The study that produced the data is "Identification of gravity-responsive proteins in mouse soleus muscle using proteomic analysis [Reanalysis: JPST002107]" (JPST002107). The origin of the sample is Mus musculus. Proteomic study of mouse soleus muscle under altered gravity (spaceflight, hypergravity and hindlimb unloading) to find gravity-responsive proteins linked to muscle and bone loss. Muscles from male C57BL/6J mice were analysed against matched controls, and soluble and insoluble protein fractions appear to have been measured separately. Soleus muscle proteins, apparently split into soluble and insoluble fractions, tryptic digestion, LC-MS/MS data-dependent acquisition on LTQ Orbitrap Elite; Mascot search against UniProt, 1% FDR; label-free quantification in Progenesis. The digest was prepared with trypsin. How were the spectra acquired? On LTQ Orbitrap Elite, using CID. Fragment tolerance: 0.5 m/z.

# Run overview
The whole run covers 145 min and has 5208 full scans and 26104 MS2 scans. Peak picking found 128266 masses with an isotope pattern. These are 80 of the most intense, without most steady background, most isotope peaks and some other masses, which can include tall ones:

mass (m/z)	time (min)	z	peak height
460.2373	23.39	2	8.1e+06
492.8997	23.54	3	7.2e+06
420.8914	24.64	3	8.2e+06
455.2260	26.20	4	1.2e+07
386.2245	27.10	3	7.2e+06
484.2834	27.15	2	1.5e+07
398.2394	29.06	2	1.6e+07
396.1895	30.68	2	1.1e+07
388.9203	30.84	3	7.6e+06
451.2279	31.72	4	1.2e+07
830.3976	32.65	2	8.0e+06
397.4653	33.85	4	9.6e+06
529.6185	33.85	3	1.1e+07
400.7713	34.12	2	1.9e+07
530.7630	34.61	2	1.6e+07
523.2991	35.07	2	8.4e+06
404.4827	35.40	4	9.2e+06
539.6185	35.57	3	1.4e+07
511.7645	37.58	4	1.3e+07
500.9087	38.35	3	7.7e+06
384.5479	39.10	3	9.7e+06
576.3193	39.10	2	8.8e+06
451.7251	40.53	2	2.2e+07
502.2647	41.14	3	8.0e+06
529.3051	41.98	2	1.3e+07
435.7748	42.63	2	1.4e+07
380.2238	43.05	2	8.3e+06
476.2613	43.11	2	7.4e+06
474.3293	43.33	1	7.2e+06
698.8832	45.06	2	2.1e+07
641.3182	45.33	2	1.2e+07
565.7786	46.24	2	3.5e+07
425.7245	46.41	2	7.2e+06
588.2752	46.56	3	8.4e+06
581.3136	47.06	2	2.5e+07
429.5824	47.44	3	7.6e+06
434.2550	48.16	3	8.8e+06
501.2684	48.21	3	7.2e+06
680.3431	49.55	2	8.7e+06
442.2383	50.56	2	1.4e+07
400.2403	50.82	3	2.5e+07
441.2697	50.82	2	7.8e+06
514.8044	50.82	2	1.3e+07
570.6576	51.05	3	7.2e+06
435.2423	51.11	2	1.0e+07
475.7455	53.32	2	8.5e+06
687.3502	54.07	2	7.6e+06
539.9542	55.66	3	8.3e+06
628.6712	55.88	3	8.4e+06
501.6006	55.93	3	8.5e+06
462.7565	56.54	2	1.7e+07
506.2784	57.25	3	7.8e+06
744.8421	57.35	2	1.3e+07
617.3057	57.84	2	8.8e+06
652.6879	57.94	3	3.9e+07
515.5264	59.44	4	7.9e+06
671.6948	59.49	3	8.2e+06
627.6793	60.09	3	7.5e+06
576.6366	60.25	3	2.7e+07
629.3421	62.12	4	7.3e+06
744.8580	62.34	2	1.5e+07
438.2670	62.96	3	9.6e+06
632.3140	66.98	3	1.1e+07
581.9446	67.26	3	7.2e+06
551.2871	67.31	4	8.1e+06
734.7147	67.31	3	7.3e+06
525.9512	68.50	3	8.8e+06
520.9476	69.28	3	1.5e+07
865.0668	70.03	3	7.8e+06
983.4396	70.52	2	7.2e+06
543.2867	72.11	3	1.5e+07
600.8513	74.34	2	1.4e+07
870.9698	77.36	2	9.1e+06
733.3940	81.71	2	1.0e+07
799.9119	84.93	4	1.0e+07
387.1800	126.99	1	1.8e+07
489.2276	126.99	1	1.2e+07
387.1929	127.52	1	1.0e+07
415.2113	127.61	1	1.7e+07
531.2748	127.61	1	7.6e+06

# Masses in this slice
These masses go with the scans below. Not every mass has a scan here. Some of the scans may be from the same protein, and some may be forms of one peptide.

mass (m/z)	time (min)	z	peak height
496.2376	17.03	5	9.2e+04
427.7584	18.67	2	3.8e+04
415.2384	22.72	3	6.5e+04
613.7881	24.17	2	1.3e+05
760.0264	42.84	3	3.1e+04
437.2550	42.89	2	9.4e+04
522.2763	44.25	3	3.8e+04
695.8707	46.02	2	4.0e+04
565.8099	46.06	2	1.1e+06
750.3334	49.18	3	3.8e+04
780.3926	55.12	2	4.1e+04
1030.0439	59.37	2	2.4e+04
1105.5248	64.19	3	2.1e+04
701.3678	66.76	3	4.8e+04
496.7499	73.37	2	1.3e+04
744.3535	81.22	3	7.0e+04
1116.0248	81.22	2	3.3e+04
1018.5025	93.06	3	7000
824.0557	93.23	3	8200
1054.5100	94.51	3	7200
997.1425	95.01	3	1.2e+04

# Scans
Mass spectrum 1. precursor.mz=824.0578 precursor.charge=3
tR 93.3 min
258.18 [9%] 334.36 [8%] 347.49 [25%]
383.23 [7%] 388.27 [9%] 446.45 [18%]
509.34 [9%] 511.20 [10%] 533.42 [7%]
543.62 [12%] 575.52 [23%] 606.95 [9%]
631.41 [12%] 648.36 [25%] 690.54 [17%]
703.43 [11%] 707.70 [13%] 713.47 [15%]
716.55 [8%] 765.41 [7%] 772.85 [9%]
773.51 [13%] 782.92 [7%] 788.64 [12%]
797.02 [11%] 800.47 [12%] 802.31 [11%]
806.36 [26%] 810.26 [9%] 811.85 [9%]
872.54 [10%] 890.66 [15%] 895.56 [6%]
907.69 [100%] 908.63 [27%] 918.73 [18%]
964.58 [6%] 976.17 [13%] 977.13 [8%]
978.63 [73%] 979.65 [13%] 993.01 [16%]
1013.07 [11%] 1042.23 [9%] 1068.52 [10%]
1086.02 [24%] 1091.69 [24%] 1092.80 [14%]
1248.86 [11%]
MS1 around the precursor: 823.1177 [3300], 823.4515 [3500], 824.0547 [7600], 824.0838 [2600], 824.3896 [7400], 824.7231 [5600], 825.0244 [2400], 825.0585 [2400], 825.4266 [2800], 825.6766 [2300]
Call: [Carbamyl]-EKSEMKMEIDDLASNMEVISK, 0.25; EK[Carbamyl]SEMKMEIDDLASNMEVISK, 0.10; anything else, 0.65
From: Myosin-1 (Myh1, Q5SX40), if the peptide is right
Peak identities (best match): 347.49 y3+, 446.45 y4+, 575.52 y5+, 907.69 y8+, 978.63 y9+, 1091.69 y10+, 1042.23 y18++, 388.27 b3+, 648.36 b5+, 690.54 b11++, 1013.07 b17++, 631.41 b5-NH3+, 773.51 b13-H2O++ or y14-H2O++, 908.63 y8+ iso1, 979.65 y9+ iso1, 1092.80 y10+ iso1

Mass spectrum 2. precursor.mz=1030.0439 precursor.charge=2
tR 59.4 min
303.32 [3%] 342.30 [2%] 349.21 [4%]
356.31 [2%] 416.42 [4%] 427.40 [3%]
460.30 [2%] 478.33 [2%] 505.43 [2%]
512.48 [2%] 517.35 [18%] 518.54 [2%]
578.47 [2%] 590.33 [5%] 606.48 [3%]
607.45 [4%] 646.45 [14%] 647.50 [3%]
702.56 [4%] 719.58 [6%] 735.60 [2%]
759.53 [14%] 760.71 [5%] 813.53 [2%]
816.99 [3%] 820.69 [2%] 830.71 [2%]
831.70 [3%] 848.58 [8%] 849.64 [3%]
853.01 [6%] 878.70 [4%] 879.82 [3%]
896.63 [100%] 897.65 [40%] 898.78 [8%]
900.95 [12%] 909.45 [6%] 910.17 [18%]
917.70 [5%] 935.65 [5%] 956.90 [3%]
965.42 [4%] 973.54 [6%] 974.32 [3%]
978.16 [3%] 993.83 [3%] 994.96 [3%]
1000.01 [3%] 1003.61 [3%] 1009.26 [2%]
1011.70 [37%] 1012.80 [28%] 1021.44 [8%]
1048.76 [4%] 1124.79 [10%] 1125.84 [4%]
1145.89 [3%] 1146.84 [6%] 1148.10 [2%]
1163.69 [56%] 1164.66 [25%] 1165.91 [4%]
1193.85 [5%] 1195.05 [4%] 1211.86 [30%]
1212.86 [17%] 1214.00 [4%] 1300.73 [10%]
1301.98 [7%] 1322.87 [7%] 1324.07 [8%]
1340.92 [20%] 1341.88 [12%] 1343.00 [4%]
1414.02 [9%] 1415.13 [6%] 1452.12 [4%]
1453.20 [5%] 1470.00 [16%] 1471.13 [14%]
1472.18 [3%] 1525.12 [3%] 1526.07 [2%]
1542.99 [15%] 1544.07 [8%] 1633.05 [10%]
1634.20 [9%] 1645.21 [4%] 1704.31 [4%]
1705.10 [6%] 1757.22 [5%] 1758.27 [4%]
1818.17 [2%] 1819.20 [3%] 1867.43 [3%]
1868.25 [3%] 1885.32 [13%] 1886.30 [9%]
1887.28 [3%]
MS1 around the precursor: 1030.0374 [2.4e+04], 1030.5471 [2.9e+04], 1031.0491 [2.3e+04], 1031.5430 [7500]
Call: IKNAYEESLDHLETLKR, 0.99
From: Myosin-1 (Myh1, Q5SX40)
Peak identities: 303.32 y2+, 416.42 y3+, 517.35 y4+, 646.45 y5+, 759.53 y6+, 896.63 y7+, 1011.70 y8+, 1124.79 y9+, 1211.86 y10+, 606.48 y10++, 1340.92 y11+, 1470.00 y12+, 1633.05 y13+, 1818.17 y15+, 356.31 b3+, 427.40 b4+, 590.33 b5+, 719.58 b6+, 848.58 b7+, 935.65 b8+, 1048.76 b9+, 1163.69 b10+, 1300.73 b11+, 1414.02 b12+, 1542.99 b13+, 1885.32 b16+, 878.70 y7-H2O+, 993.83 y8-H2O+, 1193.85 y10-H2O+, 1322.87 y11-H2O+, 702.56 b6-NH3+, 830.71 b7-H2O+, 831.70 b7-NH3+, 917.70 b8-H2O+, 820.69 a7+, 1021.44 precursor-H2O++, 518.54 y4+ iso1, 647.50 y5+ iso1, 760.71 y6+ iso1, 849.64 b7+ iso1, 879.82 y7-H2O+ iso1, 897.65 y7+ iso1, 1012.80 y8+ iso1, 1125.84 y9+ iso1, 1164.66 b10+ iso1, 1195.05 y10-H2O+ iso1, 1212.86 y10+ iso1, 1341.88 y11+ iso1, 1415.13 b12+ iso1, 1471.13 y12+ iso1, 1544.07 b13+ iso1, 1634.20 y13+ iso1, 1819.20 y15+ iso1, 1886.30 b16+ iso1

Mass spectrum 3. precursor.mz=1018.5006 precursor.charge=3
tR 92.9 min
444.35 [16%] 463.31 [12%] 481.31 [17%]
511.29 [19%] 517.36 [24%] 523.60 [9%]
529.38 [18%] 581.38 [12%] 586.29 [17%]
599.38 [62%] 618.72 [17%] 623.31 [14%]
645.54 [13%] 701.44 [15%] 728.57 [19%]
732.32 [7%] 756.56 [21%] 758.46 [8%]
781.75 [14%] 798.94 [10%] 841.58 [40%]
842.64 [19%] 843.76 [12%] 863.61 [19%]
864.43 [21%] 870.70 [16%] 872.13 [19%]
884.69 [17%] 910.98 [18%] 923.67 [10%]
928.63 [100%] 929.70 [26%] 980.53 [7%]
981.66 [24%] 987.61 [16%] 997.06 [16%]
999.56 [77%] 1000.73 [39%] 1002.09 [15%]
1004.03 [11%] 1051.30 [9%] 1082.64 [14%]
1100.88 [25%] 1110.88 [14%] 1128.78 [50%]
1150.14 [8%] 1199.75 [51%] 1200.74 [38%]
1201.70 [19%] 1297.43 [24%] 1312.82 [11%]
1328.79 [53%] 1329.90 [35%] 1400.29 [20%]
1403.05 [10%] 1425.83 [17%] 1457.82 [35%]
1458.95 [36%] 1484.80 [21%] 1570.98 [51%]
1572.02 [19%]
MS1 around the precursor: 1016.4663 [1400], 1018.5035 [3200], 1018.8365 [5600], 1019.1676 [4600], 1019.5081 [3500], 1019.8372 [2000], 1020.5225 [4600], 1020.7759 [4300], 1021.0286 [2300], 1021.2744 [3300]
Call: KQIEQEKSELQAALEEAEASLEHEEGK, 0.99
From: Myosin-1 (Myh1, Q5SX40)
Peak identities: 599.38 y5+, 841.58 y7+, 928.63 y8+, 999.56 y9+, 1128.78 y10+, 1199.75 y11+, 1328.79 y12+, 1457.82 y13+, 1570.98 y14+, 756.56 b6+, 884.69 b7+, 863.61 b15++, 1425.83 b25++, 444.35 y4-H2O+, 981.66 y9-H2O+, 1082.64 b9-H2O+, 728.57 y6+ or a6+, 842.64 y7+ iso1, 929.70 y8+ iso1, 1000.73 y9+ iso1, 1200.74 y11+ iso1, 1329.90 y12+ iso1, 1458.95 y13+ iso1, 1572.02 y14+ iso1

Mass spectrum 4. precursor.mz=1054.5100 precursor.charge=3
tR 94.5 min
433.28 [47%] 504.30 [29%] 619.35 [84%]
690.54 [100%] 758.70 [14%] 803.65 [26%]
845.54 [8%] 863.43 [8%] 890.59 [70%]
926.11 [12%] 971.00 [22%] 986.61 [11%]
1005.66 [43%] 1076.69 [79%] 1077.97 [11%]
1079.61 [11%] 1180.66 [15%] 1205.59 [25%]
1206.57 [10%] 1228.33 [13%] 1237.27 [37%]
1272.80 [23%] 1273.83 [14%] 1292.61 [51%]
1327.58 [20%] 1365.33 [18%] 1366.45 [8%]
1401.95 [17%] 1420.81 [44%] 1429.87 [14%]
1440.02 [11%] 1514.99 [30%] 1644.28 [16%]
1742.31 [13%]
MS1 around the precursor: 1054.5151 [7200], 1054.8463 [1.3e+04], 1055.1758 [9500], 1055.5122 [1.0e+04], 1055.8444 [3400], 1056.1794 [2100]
Call: MVALMQEKNDLQLQVQSEADSLADAEER, 0.99
From: Myosin-1 (Myh1, Q5SX40)
Peak identities: 433.28 y3+, 504.30 y4+, 619.35 y5+, 690.54 y6+, 890.59 y8+, 1005.66 y9+, 1076.69 y10+, 1205.59 y11+, 1292.61 y12+, 1420.81 y13+, 1401.95 b12+, 1514.99 b13+, 1742.31 b15+, 1429.87 b26++, 803.65 y7+ or b7+, 1365.33 b25++ or y24-H2O++, 1206.57 y11+ iso1

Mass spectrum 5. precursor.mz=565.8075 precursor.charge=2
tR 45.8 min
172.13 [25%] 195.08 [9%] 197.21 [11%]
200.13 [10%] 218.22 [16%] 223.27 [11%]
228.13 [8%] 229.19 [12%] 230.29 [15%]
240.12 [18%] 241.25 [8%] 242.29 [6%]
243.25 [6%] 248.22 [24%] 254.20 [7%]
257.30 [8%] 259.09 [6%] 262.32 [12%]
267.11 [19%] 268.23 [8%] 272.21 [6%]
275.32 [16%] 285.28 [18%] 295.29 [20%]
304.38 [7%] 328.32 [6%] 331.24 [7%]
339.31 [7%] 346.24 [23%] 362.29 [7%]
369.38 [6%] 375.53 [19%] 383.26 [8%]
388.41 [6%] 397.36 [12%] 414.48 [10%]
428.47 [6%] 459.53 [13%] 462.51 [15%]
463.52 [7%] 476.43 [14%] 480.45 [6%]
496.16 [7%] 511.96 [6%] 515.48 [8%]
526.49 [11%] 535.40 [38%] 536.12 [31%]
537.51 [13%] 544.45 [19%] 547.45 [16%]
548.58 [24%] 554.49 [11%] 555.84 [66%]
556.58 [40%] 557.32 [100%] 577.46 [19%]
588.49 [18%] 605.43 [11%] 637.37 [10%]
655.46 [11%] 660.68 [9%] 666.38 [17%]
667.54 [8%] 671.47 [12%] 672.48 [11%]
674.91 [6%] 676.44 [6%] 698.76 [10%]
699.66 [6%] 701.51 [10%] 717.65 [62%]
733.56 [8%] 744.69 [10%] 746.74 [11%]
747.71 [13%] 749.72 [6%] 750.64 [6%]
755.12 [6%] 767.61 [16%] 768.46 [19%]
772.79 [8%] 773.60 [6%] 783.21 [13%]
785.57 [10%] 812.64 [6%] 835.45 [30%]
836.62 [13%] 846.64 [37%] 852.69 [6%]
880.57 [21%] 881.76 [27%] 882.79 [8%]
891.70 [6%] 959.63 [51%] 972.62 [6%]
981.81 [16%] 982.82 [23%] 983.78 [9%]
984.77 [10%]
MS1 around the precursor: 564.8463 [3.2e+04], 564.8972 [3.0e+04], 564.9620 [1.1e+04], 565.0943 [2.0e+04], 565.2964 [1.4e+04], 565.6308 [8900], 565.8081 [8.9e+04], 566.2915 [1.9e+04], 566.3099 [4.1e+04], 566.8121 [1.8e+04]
Call: [Carbamyl]-QLEEEIKAK, 0.65; anything else, 0.35
From: Myosin-1 (Myh1, Q5SX40), if the peptide is right
Peak identities: 218.22 y2+, 346.24 y3+, 459.53 y4+, 230.29 y4++, 588.49 y5+, 717.65 y6+, 846.64 y7+, 959.63 y8+, 480.45 y8++, 172.13 b1+, 285.28 b2+, 785.57 b6+, 328.32 y3-H2O+, 397.36 b3-NH3+, 768.46 b6-NH3+, 257.30 a2+, 556.58 precursor-H2O++

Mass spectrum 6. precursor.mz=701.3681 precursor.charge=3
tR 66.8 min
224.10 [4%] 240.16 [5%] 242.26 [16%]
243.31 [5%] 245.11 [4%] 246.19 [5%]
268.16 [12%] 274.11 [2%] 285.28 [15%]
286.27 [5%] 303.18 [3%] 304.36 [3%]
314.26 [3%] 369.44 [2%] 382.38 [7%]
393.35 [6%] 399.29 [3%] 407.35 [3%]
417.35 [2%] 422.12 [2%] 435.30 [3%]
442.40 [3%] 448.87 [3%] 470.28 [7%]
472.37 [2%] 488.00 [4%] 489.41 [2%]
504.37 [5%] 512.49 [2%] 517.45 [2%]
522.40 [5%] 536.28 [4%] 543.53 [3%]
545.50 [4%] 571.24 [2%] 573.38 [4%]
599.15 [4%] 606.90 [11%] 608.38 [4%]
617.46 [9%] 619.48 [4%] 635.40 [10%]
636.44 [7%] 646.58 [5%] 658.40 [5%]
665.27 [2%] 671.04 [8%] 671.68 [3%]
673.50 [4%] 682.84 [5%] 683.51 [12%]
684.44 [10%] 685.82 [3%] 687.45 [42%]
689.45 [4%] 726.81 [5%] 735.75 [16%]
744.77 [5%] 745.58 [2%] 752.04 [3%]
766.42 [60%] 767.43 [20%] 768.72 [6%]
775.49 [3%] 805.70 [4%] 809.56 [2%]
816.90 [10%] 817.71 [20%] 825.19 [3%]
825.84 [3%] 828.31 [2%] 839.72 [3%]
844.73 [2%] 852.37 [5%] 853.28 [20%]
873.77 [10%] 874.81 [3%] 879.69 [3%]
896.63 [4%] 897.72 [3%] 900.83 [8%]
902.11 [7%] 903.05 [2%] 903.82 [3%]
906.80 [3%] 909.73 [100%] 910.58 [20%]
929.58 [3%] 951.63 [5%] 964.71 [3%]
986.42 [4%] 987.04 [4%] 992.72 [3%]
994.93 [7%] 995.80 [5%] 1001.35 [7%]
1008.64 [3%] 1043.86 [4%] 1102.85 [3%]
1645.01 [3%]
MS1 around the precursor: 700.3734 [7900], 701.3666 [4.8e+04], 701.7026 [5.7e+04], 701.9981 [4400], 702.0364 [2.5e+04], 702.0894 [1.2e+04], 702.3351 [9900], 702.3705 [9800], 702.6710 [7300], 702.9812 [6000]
Compared with scan 2, this peptide measures about 43.01 Da heavier. Recurring here: that scan's y2+, y4+ and y7+. Shifted by that mass: that scan's b4+ to 470.28.
Call: IK[Carbamyl]NAYEESLDHLETLKR, 0.80; [Carbamyl]-IKNAYEESLDHLETLKR, 0.05
From: Myosin-1 (Myh1, Q5SX40)
Peak identities (best match): 303.18 y2+, 517.45 y4+, 896.63 y7+, 671.04 y11++, 735.75 y12++, 816.90 y13++, 909.73 y15++, 285.28 b2+, 470.28 b4+, 964.71 b16++, 268.16 b2-NH3+, 897.72 y7+ iso1

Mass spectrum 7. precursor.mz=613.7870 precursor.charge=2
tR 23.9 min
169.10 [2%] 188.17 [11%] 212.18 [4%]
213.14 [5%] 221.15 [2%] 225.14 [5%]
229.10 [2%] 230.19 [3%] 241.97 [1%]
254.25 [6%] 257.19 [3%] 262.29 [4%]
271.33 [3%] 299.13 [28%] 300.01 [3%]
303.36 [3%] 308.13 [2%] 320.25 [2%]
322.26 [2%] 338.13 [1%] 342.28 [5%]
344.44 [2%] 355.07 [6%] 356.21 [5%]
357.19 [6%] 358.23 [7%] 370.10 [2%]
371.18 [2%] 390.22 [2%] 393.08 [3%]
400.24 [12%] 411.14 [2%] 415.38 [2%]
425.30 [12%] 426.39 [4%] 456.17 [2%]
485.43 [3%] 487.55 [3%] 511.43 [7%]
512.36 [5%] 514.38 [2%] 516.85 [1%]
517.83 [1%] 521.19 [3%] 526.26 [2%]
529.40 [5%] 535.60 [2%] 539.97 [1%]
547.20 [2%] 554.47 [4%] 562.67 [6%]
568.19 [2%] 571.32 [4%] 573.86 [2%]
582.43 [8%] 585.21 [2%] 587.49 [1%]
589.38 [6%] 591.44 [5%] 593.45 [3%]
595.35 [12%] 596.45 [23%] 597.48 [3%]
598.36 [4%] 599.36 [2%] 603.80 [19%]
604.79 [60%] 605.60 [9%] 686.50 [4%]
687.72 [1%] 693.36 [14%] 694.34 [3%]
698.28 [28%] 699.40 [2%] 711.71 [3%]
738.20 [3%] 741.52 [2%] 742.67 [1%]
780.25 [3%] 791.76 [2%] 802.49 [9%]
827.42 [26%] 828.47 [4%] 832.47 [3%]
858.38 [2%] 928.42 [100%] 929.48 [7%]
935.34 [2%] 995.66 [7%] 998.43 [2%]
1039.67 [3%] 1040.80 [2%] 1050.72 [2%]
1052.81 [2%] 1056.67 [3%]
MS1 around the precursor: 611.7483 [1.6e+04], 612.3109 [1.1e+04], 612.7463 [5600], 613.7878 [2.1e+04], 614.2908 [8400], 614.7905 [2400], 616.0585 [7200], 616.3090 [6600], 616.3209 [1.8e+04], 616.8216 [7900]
Call: [Carbamidomethyl]-LQTESGEYSR, 0.85; anything else, 0.15
From: Myosin-1 (Myh1, Q5SX40)
Peak identities: 262.29 y2+, 425.30 y3+, 698.28 y6+, 827.42 y7+, 928.42 y8+, 299.13 b2+, 400.24 b3+, 802.49 b7+, 598.36 b5-H2O+, 604.79 precursor-H2O++, 426.39 y3+ iso1, 699.40 y6+ iso1, 828.47 y7+ iso1, 929.48 y8+ iso1

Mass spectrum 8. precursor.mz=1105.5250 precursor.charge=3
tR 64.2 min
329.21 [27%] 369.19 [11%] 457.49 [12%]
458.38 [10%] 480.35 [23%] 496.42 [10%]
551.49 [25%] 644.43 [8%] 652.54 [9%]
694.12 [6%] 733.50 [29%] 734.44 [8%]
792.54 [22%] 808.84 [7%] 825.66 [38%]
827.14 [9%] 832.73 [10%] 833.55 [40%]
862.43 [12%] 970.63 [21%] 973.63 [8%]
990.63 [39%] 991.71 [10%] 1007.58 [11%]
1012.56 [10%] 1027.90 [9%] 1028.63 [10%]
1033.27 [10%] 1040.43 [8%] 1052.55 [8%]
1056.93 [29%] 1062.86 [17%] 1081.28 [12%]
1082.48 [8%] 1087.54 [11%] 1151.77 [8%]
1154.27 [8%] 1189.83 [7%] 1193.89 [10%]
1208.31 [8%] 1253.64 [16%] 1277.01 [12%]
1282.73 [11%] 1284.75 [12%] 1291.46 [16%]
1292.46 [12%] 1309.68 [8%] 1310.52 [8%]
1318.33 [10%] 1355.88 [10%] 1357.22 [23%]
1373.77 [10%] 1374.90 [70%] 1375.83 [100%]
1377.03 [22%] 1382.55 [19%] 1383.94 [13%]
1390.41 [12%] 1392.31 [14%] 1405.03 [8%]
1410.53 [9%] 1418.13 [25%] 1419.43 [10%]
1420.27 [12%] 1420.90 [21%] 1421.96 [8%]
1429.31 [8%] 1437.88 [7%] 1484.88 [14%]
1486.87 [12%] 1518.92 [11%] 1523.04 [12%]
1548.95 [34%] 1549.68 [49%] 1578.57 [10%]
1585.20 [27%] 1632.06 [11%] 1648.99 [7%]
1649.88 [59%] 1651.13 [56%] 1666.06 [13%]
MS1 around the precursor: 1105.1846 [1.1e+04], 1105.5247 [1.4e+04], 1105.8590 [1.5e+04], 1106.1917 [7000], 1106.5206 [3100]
Call: SALAHALQSSRHDC[Carbamidomethyl]DLLREQ[Deamidated]YEEEQEAK, 0.40; SALAHALQSSRHDC[Carbamidomethyl]DLLREQYEEEQEAK via the M+1 peak, 0.30; SALAHALQ[Deamidated]SSRHDC[Carbamidomethyl]DLLREQYEEEQEAK, 0.10; anything else, 0.20
From: Myosin-1 (Myh1, Q5SX40), if the peptide is right
Peak identities (best match): 733.50 y6+, 862.43 y7+, 1666.06 y13+, 833.55 y13++, 1028.63 y16++, 1418.13 y23++, 1486.87 y24++, 480.35 b5+, 551.49 b6+, 792.54 b8+, 1374.90 b13+, 1649.88 b15+, 825.66 b15++, 1081.28 b19++, 1420.90 b24++, 1484.88 b25++, 1549.68 b26++, 1648.99 y13-NH3+, 1373.77 y22-H2O++, 1282.73 b22-H2O++, 1007.58 y8-H2O+ or b18-H2O++, 734.44 y6+ iso1

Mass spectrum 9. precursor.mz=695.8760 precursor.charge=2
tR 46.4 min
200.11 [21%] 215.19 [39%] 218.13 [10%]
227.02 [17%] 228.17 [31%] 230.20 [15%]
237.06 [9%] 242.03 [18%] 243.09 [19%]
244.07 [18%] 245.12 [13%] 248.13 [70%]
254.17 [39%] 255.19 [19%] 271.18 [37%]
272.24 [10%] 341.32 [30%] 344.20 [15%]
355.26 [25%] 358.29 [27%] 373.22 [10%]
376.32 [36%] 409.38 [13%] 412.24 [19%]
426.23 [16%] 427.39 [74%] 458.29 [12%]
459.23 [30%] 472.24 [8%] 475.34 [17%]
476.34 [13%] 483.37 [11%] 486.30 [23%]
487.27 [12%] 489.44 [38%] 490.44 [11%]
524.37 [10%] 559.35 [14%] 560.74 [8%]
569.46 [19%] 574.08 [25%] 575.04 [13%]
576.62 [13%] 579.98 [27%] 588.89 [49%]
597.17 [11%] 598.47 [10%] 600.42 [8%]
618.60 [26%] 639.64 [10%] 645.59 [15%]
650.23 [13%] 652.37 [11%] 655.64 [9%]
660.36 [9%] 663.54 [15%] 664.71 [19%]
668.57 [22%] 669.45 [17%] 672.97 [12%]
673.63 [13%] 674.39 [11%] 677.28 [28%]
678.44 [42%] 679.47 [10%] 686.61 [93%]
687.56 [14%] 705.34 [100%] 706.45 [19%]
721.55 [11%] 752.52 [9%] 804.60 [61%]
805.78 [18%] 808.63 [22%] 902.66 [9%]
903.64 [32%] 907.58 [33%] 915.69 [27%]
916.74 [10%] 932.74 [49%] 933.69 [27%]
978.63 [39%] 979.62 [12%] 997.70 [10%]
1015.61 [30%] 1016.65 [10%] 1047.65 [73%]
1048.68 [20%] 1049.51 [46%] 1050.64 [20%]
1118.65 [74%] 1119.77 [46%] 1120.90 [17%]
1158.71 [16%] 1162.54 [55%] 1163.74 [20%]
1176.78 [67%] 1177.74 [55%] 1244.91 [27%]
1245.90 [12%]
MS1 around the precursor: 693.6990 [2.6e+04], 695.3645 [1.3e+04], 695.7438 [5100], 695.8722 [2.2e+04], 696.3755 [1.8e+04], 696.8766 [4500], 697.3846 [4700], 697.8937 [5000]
Call: TLEDQVSELKTK, 0.99
From: Myosin-1 (Myh1, Q5SX40)
Peak identities: 248.13 y2+, 376.32 y3+, 489.44 y4+, 618.60 y5+, 705.34 y6+, 804.60 y7+, 932.74 y8+, 1047.65 y9+, 524.37 y9++, 1176.78 y10+, 588.89 y10++, 645.59 y11++, 215.19 b2+, 344.20 b3+, 459.23 b4+, 902.66 b8+, 1015.61 b9+, 1244.91 b11+, 358.29 y3-H2O+, 600.42 y5-H2O+, 1158.71 y10-H2O+, 569.46 b5-H2O+, 559.35 a5+, 490.44 y4+ iso1, 706.45 y6+ iso1, 805.78 y7+ iso1, 933.69 y8+ iso1, 1016.65 b9+ iso1, 1048.68 y9+ iso1, 1177.74 y10+ iso1, 1245.90 b11+ iso1

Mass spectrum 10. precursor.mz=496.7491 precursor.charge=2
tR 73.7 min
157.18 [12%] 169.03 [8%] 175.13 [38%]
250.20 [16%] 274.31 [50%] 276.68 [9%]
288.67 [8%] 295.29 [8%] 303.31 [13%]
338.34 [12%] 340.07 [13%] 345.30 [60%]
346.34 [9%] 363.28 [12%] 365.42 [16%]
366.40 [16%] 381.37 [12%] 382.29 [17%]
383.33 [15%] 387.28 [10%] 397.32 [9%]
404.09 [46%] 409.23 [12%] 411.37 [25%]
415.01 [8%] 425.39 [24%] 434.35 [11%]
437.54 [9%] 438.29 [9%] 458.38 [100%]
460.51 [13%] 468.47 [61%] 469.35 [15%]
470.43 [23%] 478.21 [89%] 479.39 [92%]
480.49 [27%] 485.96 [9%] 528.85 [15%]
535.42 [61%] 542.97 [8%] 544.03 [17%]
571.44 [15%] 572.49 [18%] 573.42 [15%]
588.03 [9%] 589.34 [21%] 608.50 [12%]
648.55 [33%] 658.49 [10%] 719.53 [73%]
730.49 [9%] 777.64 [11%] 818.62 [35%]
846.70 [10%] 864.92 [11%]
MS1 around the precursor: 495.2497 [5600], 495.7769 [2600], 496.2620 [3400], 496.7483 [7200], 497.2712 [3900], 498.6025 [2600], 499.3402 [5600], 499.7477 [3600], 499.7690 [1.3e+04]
Call: [Carbamyl]-MVALMQEK, 0.80; anything else, 0.20
From: Myosin-1 (Myh1, Q5SX40) (or a close relative), if the peptide is right
Peak identities: 535.42 y4+, 648.55 y5+, 719.53 y6+, 818.62 y7+, 175.13 b1+, 274.31 b2+, 345.30 b3+, 458.38 b4+, 589.34 b5+, 387.28 y3-NH3+, 571.44 b5-H2O+

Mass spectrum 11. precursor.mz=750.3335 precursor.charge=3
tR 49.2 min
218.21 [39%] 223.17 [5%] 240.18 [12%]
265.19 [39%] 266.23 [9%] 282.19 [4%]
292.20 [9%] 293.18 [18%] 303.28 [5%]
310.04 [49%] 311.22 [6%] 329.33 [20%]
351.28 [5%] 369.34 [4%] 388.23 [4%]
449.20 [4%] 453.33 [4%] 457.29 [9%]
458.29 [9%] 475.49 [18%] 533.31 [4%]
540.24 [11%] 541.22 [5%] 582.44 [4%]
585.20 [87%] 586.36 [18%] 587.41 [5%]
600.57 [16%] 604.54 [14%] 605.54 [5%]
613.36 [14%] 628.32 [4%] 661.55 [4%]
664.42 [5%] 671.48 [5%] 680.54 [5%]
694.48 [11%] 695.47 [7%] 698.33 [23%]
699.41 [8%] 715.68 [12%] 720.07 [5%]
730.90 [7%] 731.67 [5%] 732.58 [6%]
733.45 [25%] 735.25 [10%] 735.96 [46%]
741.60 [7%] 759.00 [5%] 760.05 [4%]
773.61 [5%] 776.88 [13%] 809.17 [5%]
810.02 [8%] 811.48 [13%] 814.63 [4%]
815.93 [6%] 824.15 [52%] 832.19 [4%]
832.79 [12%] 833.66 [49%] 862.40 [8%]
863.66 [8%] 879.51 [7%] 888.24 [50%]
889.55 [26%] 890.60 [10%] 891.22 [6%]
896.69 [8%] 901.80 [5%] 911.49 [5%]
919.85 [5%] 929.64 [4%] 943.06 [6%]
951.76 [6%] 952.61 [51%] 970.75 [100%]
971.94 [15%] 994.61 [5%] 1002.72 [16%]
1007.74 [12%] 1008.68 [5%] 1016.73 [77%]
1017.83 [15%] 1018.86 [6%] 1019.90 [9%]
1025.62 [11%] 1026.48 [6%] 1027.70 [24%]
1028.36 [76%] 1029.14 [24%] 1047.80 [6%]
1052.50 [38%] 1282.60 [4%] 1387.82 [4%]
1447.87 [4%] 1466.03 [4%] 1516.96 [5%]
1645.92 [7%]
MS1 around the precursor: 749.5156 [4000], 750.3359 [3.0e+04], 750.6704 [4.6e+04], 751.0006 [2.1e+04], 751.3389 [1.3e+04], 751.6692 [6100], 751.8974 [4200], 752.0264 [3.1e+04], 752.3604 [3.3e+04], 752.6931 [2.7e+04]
Call: [Carbamidomethyl]-HDC[Carbamidomethyl]DLLREQYEEEQEAK, 0.60; H[Carbamidomethyl]DC[Carbamidomethyl]DLLREQYEEEQEAK, 0.25; anything else, 0.15
From: Myosin-1 (Myh1, Q5SX40) (or a close relative)
Peak identities (best match): 218.21 y2+, 733.45 y6+, 862.40 y7+, 1025.62 y8+, 1282.60 y10+, 720.07 y11++, 832.79 y13++, 970.75 y15++, 1028.36 y16++, 310.04 b2+, 585.20 b4+, 698.33 b5+, 811.48 b6+, 694.48 b10++, 759.00 b11++, 888.24 b13++, 1016.73 b15++, 329.33 y3-H2O+, 457.29 y4-H2O+, 458.29 y4-NH3+, 292.20 b2-H2O+, 943.06 b14-H2O++, 1007.74 b15-H2O++, 282.19 a2+, 293.18 b4++ or b2-NH3+, 475.49 y4+ or b7-H2O++, 699.41 b5+ iso1, 1026.48 y8+ iso1

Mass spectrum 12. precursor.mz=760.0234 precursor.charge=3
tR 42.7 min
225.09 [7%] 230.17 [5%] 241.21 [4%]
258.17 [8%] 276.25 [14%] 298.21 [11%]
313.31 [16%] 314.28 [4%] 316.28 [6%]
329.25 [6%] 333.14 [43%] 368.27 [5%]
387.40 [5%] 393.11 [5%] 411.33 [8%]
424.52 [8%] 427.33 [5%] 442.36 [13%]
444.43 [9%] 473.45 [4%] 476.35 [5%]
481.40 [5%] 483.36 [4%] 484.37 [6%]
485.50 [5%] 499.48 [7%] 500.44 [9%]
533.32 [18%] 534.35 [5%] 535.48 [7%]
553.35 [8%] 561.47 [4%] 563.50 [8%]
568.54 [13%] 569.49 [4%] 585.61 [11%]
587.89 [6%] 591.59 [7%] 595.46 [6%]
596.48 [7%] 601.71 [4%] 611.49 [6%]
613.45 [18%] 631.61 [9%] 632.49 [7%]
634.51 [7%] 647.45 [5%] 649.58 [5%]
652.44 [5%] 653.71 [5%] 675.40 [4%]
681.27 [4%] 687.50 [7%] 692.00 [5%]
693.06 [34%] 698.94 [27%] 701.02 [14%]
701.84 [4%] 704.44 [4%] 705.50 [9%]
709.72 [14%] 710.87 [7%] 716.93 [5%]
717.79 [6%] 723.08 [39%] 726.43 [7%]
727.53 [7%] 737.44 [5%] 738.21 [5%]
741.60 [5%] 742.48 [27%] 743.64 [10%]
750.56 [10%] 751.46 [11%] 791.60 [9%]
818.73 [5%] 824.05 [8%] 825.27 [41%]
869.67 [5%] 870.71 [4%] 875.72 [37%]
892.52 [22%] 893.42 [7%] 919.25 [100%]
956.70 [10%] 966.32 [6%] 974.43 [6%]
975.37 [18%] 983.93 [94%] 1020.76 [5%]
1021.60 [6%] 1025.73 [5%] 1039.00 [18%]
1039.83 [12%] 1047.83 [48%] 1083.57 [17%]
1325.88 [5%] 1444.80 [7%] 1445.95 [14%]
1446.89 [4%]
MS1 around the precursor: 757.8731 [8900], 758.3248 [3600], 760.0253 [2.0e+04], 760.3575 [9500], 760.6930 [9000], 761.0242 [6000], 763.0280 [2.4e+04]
Call: LAQESTMDVENDK[Carbamidomethyl]QQLDEK, 0.50; LAQESTMDVEND[Carbamidomethyl]KQQLDEK, 0.15; anything else, 0.35
From: Myosin-1 (Myh1, Q5SX40), if the peptide is right
Peak identities (best match): 276.25 y2+, 587.89 y9++, 652.44 y10++, 825.27 y13++, 875.72 y14++, 919.25 y15++, 983.93 y16++, 1047.83 y17++, 698.94 y17+++, 313.31 b3+, 442.36 b4+, 975.37 b9+, 824.05 b14++, 258.17 y2-H2O+, 742.48 y6-H2O+, 750.56 y12-H2O++, 693.06 y11-H2O++ or y17-H2O+++, 743.64 y6-H2O+ iso1

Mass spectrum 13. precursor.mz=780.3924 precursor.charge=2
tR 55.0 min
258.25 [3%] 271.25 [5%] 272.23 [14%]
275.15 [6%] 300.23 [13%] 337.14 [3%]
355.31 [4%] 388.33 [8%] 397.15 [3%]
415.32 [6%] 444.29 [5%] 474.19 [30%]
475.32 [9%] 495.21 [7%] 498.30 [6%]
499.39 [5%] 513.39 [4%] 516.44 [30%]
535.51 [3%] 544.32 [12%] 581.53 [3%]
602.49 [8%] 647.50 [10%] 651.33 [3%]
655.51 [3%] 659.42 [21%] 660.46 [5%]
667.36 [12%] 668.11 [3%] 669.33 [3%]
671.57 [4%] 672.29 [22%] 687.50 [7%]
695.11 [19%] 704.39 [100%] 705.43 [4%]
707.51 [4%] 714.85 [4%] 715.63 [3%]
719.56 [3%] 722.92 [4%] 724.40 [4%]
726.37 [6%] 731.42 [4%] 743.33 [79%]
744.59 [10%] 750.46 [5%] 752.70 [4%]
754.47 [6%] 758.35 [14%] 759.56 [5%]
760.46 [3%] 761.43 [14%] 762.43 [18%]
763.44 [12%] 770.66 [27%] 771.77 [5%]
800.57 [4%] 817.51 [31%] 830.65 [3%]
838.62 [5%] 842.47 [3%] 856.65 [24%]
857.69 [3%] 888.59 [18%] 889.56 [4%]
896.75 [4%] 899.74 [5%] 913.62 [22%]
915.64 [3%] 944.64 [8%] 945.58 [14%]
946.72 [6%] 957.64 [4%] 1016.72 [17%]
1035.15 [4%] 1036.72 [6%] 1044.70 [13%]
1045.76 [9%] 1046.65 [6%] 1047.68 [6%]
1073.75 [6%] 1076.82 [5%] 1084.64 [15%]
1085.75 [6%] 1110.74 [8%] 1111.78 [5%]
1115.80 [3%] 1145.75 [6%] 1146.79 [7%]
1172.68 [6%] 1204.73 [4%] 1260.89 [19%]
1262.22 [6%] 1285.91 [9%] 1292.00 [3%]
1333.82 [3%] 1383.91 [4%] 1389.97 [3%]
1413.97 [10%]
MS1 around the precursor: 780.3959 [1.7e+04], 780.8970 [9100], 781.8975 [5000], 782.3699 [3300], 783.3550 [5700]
Call: [Carbamidomethyl]-IEDEQALGMQLQK, 0.85; anything else, 0.15
From: Myosin-1 (Myh1, Q5SX40) (or a close relative)
Peak identities: 275.15 y2+, 388.33 y3+, 516.44 y4+, 647.50 y5+, 704.39 y6+, 817.51 y7+, 888.59 y8+, 1016.72 y9+, 1145.75 y10+, 1260.89 y11+, 300.23 b2+, 415.32 b3+, 544.32 b4+, 672.29 b5+, 743.33 b6+, 856.65 b7+, 913.62 b8+, 1044.70 b9+, 1172.68 b10+, 1285.91 b11+, 1413.97 b12+, 258.25 y2-NH3+, 498.30 y4-H2O+, 687.50 y6-NH3+, 800.57 y7-NH3+, 397.15 b3-H2O+, 726.37 b6-NH3+, 838.62 b7-H2O+, 272.23 a2+, 705.43 y6+ iso1, 857.69 b7+ iso1, 889.56 y8+ iso1, 1045.76 b9+ iso1

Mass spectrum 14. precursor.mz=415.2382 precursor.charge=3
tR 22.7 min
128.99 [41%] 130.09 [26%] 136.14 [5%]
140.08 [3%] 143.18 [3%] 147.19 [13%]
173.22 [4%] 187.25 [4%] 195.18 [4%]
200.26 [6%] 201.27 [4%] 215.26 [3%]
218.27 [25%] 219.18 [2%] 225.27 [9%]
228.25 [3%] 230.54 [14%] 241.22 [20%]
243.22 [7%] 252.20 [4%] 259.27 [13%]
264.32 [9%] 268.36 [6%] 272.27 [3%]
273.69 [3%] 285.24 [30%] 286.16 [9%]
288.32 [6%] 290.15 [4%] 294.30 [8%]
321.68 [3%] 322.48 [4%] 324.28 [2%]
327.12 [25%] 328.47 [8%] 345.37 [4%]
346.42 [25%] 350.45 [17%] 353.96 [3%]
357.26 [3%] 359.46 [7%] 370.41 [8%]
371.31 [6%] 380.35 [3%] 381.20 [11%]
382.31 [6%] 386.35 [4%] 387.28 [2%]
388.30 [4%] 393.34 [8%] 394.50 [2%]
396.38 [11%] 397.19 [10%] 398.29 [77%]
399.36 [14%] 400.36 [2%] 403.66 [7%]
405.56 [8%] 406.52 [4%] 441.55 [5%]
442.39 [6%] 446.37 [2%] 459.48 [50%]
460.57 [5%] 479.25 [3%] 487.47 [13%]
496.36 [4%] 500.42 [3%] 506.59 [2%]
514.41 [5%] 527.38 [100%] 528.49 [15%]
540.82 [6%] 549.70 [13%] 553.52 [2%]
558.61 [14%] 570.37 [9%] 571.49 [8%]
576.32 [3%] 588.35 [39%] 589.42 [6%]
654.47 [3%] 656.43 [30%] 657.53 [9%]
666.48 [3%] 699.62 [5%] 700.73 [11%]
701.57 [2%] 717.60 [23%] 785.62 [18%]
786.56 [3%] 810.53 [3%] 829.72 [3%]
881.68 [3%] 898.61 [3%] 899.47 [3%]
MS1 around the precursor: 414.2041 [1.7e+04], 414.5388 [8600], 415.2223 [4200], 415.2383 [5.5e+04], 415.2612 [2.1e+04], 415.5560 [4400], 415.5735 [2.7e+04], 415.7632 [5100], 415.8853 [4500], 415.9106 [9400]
Call: RQLEEEIKAK, 0.99
From: Myosin-1 (Myh1, Q5SX40)
Peak identities: 147.19 y1+, 218.27 y2+, 346.42 y3+, 459.48 y4+, 230.54 y4++, 588.35 y5+, 717.60 y6+, 285.24 b2+, 398.29 b3+, 527.38 b4+, 264.32 b4++, 656.43 b5+, 898.61 b7+, 549.70 b9++, 442.39 y4-NH3+, 350.45 y6-H2O++, 380.35 b3-H2O+, 399.36 b3+ iso1, 460.57 y4+ iso1, 528.49 b4+ iso1, 589.42 y5+ iso1, 657.53 b5+ iso1

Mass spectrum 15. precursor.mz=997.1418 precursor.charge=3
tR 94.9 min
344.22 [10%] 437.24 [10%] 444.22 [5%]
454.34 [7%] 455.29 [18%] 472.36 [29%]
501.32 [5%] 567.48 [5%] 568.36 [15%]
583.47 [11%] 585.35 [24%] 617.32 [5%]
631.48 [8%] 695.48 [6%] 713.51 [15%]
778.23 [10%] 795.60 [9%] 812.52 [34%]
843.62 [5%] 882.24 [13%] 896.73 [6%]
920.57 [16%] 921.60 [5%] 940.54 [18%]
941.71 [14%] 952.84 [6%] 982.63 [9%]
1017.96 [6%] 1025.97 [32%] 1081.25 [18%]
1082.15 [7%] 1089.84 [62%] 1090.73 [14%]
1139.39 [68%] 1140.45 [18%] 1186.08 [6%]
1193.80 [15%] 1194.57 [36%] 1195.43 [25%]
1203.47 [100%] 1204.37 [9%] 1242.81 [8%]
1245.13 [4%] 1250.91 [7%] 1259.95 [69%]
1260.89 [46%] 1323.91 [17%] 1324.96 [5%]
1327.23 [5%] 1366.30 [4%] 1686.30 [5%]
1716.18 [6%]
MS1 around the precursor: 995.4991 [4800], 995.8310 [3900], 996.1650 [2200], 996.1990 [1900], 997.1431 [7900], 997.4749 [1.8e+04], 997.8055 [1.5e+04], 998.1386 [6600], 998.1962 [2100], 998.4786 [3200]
Call: N[Deamidated]DLQLQVQSEADSLADAEERC[Carbamidomethyl]DQLIK, 0.80; NDLQ[Deamidated]LQVQSEADSLADAEERC[Carbamidomethyl]DQLIK, 0.05; anything else, 0.15
From: Myosin-1 (Myh1, Q5SX40)
Peak identities (best match): 501.32 y4+, 631.48 y10++, 882.24 y15++, 1025.97 y18++, 1089.84 y19++, 1139.39 y20++, 1203.47 y21++, 1259.95 y22++, 1323.91 y23++, 920.57 y24+++, 344.22 b3+, 472.36 b4+, 585.35 b5+, 713.51 b6+, 812.52 b7+, 940.54 b8+, 1245.13 b22++, 1250.91 y22-H2O++, 454.34 b4-H2O+, 455.29 b4-NH3+, 567.48 b5-H2O+, 568.36 b5-NH3+, 695.48 b6-H2O+, 444.22 a4+

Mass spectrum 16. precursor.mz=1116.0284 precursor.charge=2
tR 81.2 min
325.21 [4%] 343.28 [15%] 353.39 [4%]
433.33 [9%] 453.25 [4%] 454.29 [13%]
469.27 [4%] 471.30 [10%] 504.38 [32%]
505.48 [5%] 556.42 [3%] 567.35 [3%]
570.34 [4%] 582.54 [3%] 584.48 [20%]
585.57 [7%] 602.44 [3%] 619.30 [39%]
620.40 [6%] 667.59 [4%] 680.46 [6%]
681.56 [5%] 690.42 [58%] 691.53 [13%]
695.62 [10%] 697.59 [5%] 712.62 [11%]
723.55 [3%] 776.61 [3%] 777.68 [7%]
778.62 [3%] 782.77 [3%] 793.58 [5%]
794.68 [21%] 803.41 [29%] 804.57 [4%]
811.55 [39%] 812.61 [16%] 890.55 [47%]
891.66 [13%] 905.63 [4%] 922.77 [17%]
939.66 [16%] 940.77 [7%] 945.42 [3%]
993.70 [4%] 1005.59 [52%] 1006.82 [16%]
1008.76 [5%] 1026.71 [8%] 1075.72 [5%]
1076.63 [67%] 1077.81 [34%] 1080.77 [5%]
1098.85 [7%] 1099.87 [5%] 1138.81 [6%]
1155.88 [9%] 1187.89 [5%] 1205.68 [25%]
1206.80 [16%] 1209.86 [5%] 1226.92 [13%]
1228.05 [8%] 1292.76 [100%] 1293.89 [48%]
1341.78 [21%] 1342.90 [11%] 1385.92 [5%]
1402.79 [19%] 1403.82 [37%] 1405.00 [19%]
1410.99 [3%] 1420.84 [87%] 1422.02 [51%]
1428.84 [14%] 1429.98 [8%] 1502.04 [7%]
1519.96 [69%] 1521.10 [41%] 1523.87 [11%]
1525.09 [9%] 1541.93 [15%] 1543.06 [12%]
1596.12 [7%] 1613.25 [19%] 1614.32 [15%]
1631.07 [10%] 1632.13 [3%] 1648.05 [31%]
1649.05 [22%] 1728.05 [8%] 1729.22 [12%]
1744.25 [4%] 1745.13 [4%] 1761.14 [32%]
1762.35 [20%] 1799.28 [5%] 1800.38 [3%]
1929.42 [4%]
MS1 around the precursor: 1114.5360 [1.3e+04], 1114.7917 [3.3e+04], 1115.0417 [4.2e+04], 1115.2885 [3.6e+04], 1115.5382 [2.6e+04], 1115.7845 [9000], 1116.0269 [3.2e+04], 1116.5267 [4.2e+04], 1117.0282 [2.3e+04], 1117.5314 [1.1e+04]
Against scan 4, this peptide measures about 930.47 Da lighter. The peaks in common include that scan's y5+, y6+, y8+, y9+, y10+, y11+, y12+ and y13+. Moved by the same mass: that scan's b12+ to 471.30 (b4+ here), b13+ to 584.48 (b5+ here), b15+ to 811.55 (b7+ here).
Call: NDLQLQVQSEADSLADAEER, 0.99
From: Myosin-1 (Myh1, Q5SX40) (or a close relative)
Peak identities: 433.33 y3+, 504.38 y4+, 619.30 y5+, 690.42 y6+, 803.41 y7+, 890.55 y8+, 1005.59 y9+, 1076.63 y10+, 1205.68 y11+, 1292.76 y12+, 1420.84 y13+, 1519.96 y14+, 1648.05 y15+, 1761.14 y16+, 343.28 b3+, 471.30 b4+, 584.48 b5+, 712.62 b6+, 811.55 b7+, 939.66 b8+, 1026.71 b9+, 1341.78 b12+, 1428.84 b13+, 1541.93 b14+, 1728.05 b16+, 602.44 y5-NH3+, 1402.79 y13-H2O+, 325.21 b3-H2O+, 453.25 b4-H2O+, 454.29 b4-NH3+, 567.35 b5-NH3+, 695.62 b6-NH3+, 793.58 b7-H2O+, 794.68 b7-NH3+, 1008.76 b9-H2O+, 1138.81 b10-NH3+, 1209.86 b11-NH3+, 1523.87 b14-H2O+, 556.42 a5+, 505.48 y4+ iso1, 585.57 b5+ iso1, 620.40 y5+ iso1, 691.53 y6+ iso1, 804.57 y7+ iso1, 812.61 b7+ iso1, 891.66 y8+ iso1, 940.77 b8+ iso1, 1077.81 y10+ iso1, 1206.80 y11+ iso1, 1293.89 y12+ iso1, 1342.90 b12+ iso1, 1422.02 y13+ iso1, 1429.98 b13+ iso1, 1521.10 y14+ iso1, 1543.06 b14+ iso1, 1649.05 y15+ iso1

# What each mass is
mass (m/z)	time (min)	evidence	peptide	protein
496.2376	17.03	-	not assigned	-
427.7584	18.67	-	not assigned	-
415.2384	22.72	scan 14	RQLEEEIKAK	Myh1
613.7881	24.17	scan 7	[Carbamidomethyl]-LQTESGEYSR	Myh1
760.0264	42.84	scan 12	LAQESTMDVENDK[Carbamidomethyl]QQLDEK (uncertain)	Myh1, if the peptide is right
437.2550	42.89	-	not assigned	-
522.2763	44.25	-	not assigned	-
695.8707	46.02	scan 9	TLEDQVSELKTK	Myh1
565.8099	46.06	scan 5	[Carbamyl]-QLEEEIKAK (uncertain)	Myh1, if the peptide is right
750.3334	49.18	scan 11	[Carbamidomethyl]-HDC[Carbamidomethyl]DLLREQYEEEQEAK (site uncertain)	Myh1 (or a close relative)
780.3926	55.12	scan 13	[Carbamidomethyl]-IEDEQALGMQLQK	Myh1 (or a close relative)
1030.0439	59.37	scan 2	IKNAYEESLDHLETLKR	Myh1
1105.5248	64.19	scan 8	SALAHALQSSRHDC[Carbamidomethyl]DLLREQ[Deamidated]YEEEQEAK (only a guess)	Myh1, if the peptide is right
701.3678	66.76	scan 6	IK[Carbamyl]NAYEESLDHLETLKR (site uncertain)	Myh1
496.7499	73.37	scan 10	[Carbamyl]-MVALMQEK (uncertain)	Myh1 (or a close relative), if the peptide is right
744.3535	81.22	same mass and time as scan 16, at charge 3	NDLQLQVQSEADSLADAEER	Myh1 (or a close relative)
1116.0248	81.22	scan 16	NDLQLQVQSEADSLADAEER	Myh1 (or a close relative)
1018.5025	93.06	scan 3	KQIEQEKSELQAALEEAEASLEHEEGK	Myh1
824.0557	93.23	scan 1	[Carbamyl]-EKSEMKMEIDDLASNMEVISK (only a guess)	Myh1, if the peptide is right
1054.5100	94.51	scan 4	MVALMQEKNDLQLQVQSEADSLADAEER	Myh1
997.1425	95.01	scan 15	N[Deamidated]DLQLQVQSEADSLADAEERC[Carbamidomethyl]DQLIK (site uncertain)	Myh1

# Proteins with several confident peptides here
- Scans 2, 3, 4, 6, 7, 9, 11, 13, 14, 15 and 16: 10 peptides of Myosin-1 (Myh1, Q5SX40). These scans cover residues 884-917, 1101-1113, 1258-1269, 1287-1296, 1324-1333, 1345-1361, 1491-1507 and 1538-1564 of its 1942 residues. 3 of the peptides could also come from a close relative. Scans 1, 5, 8, 10 and 12 may belong here too.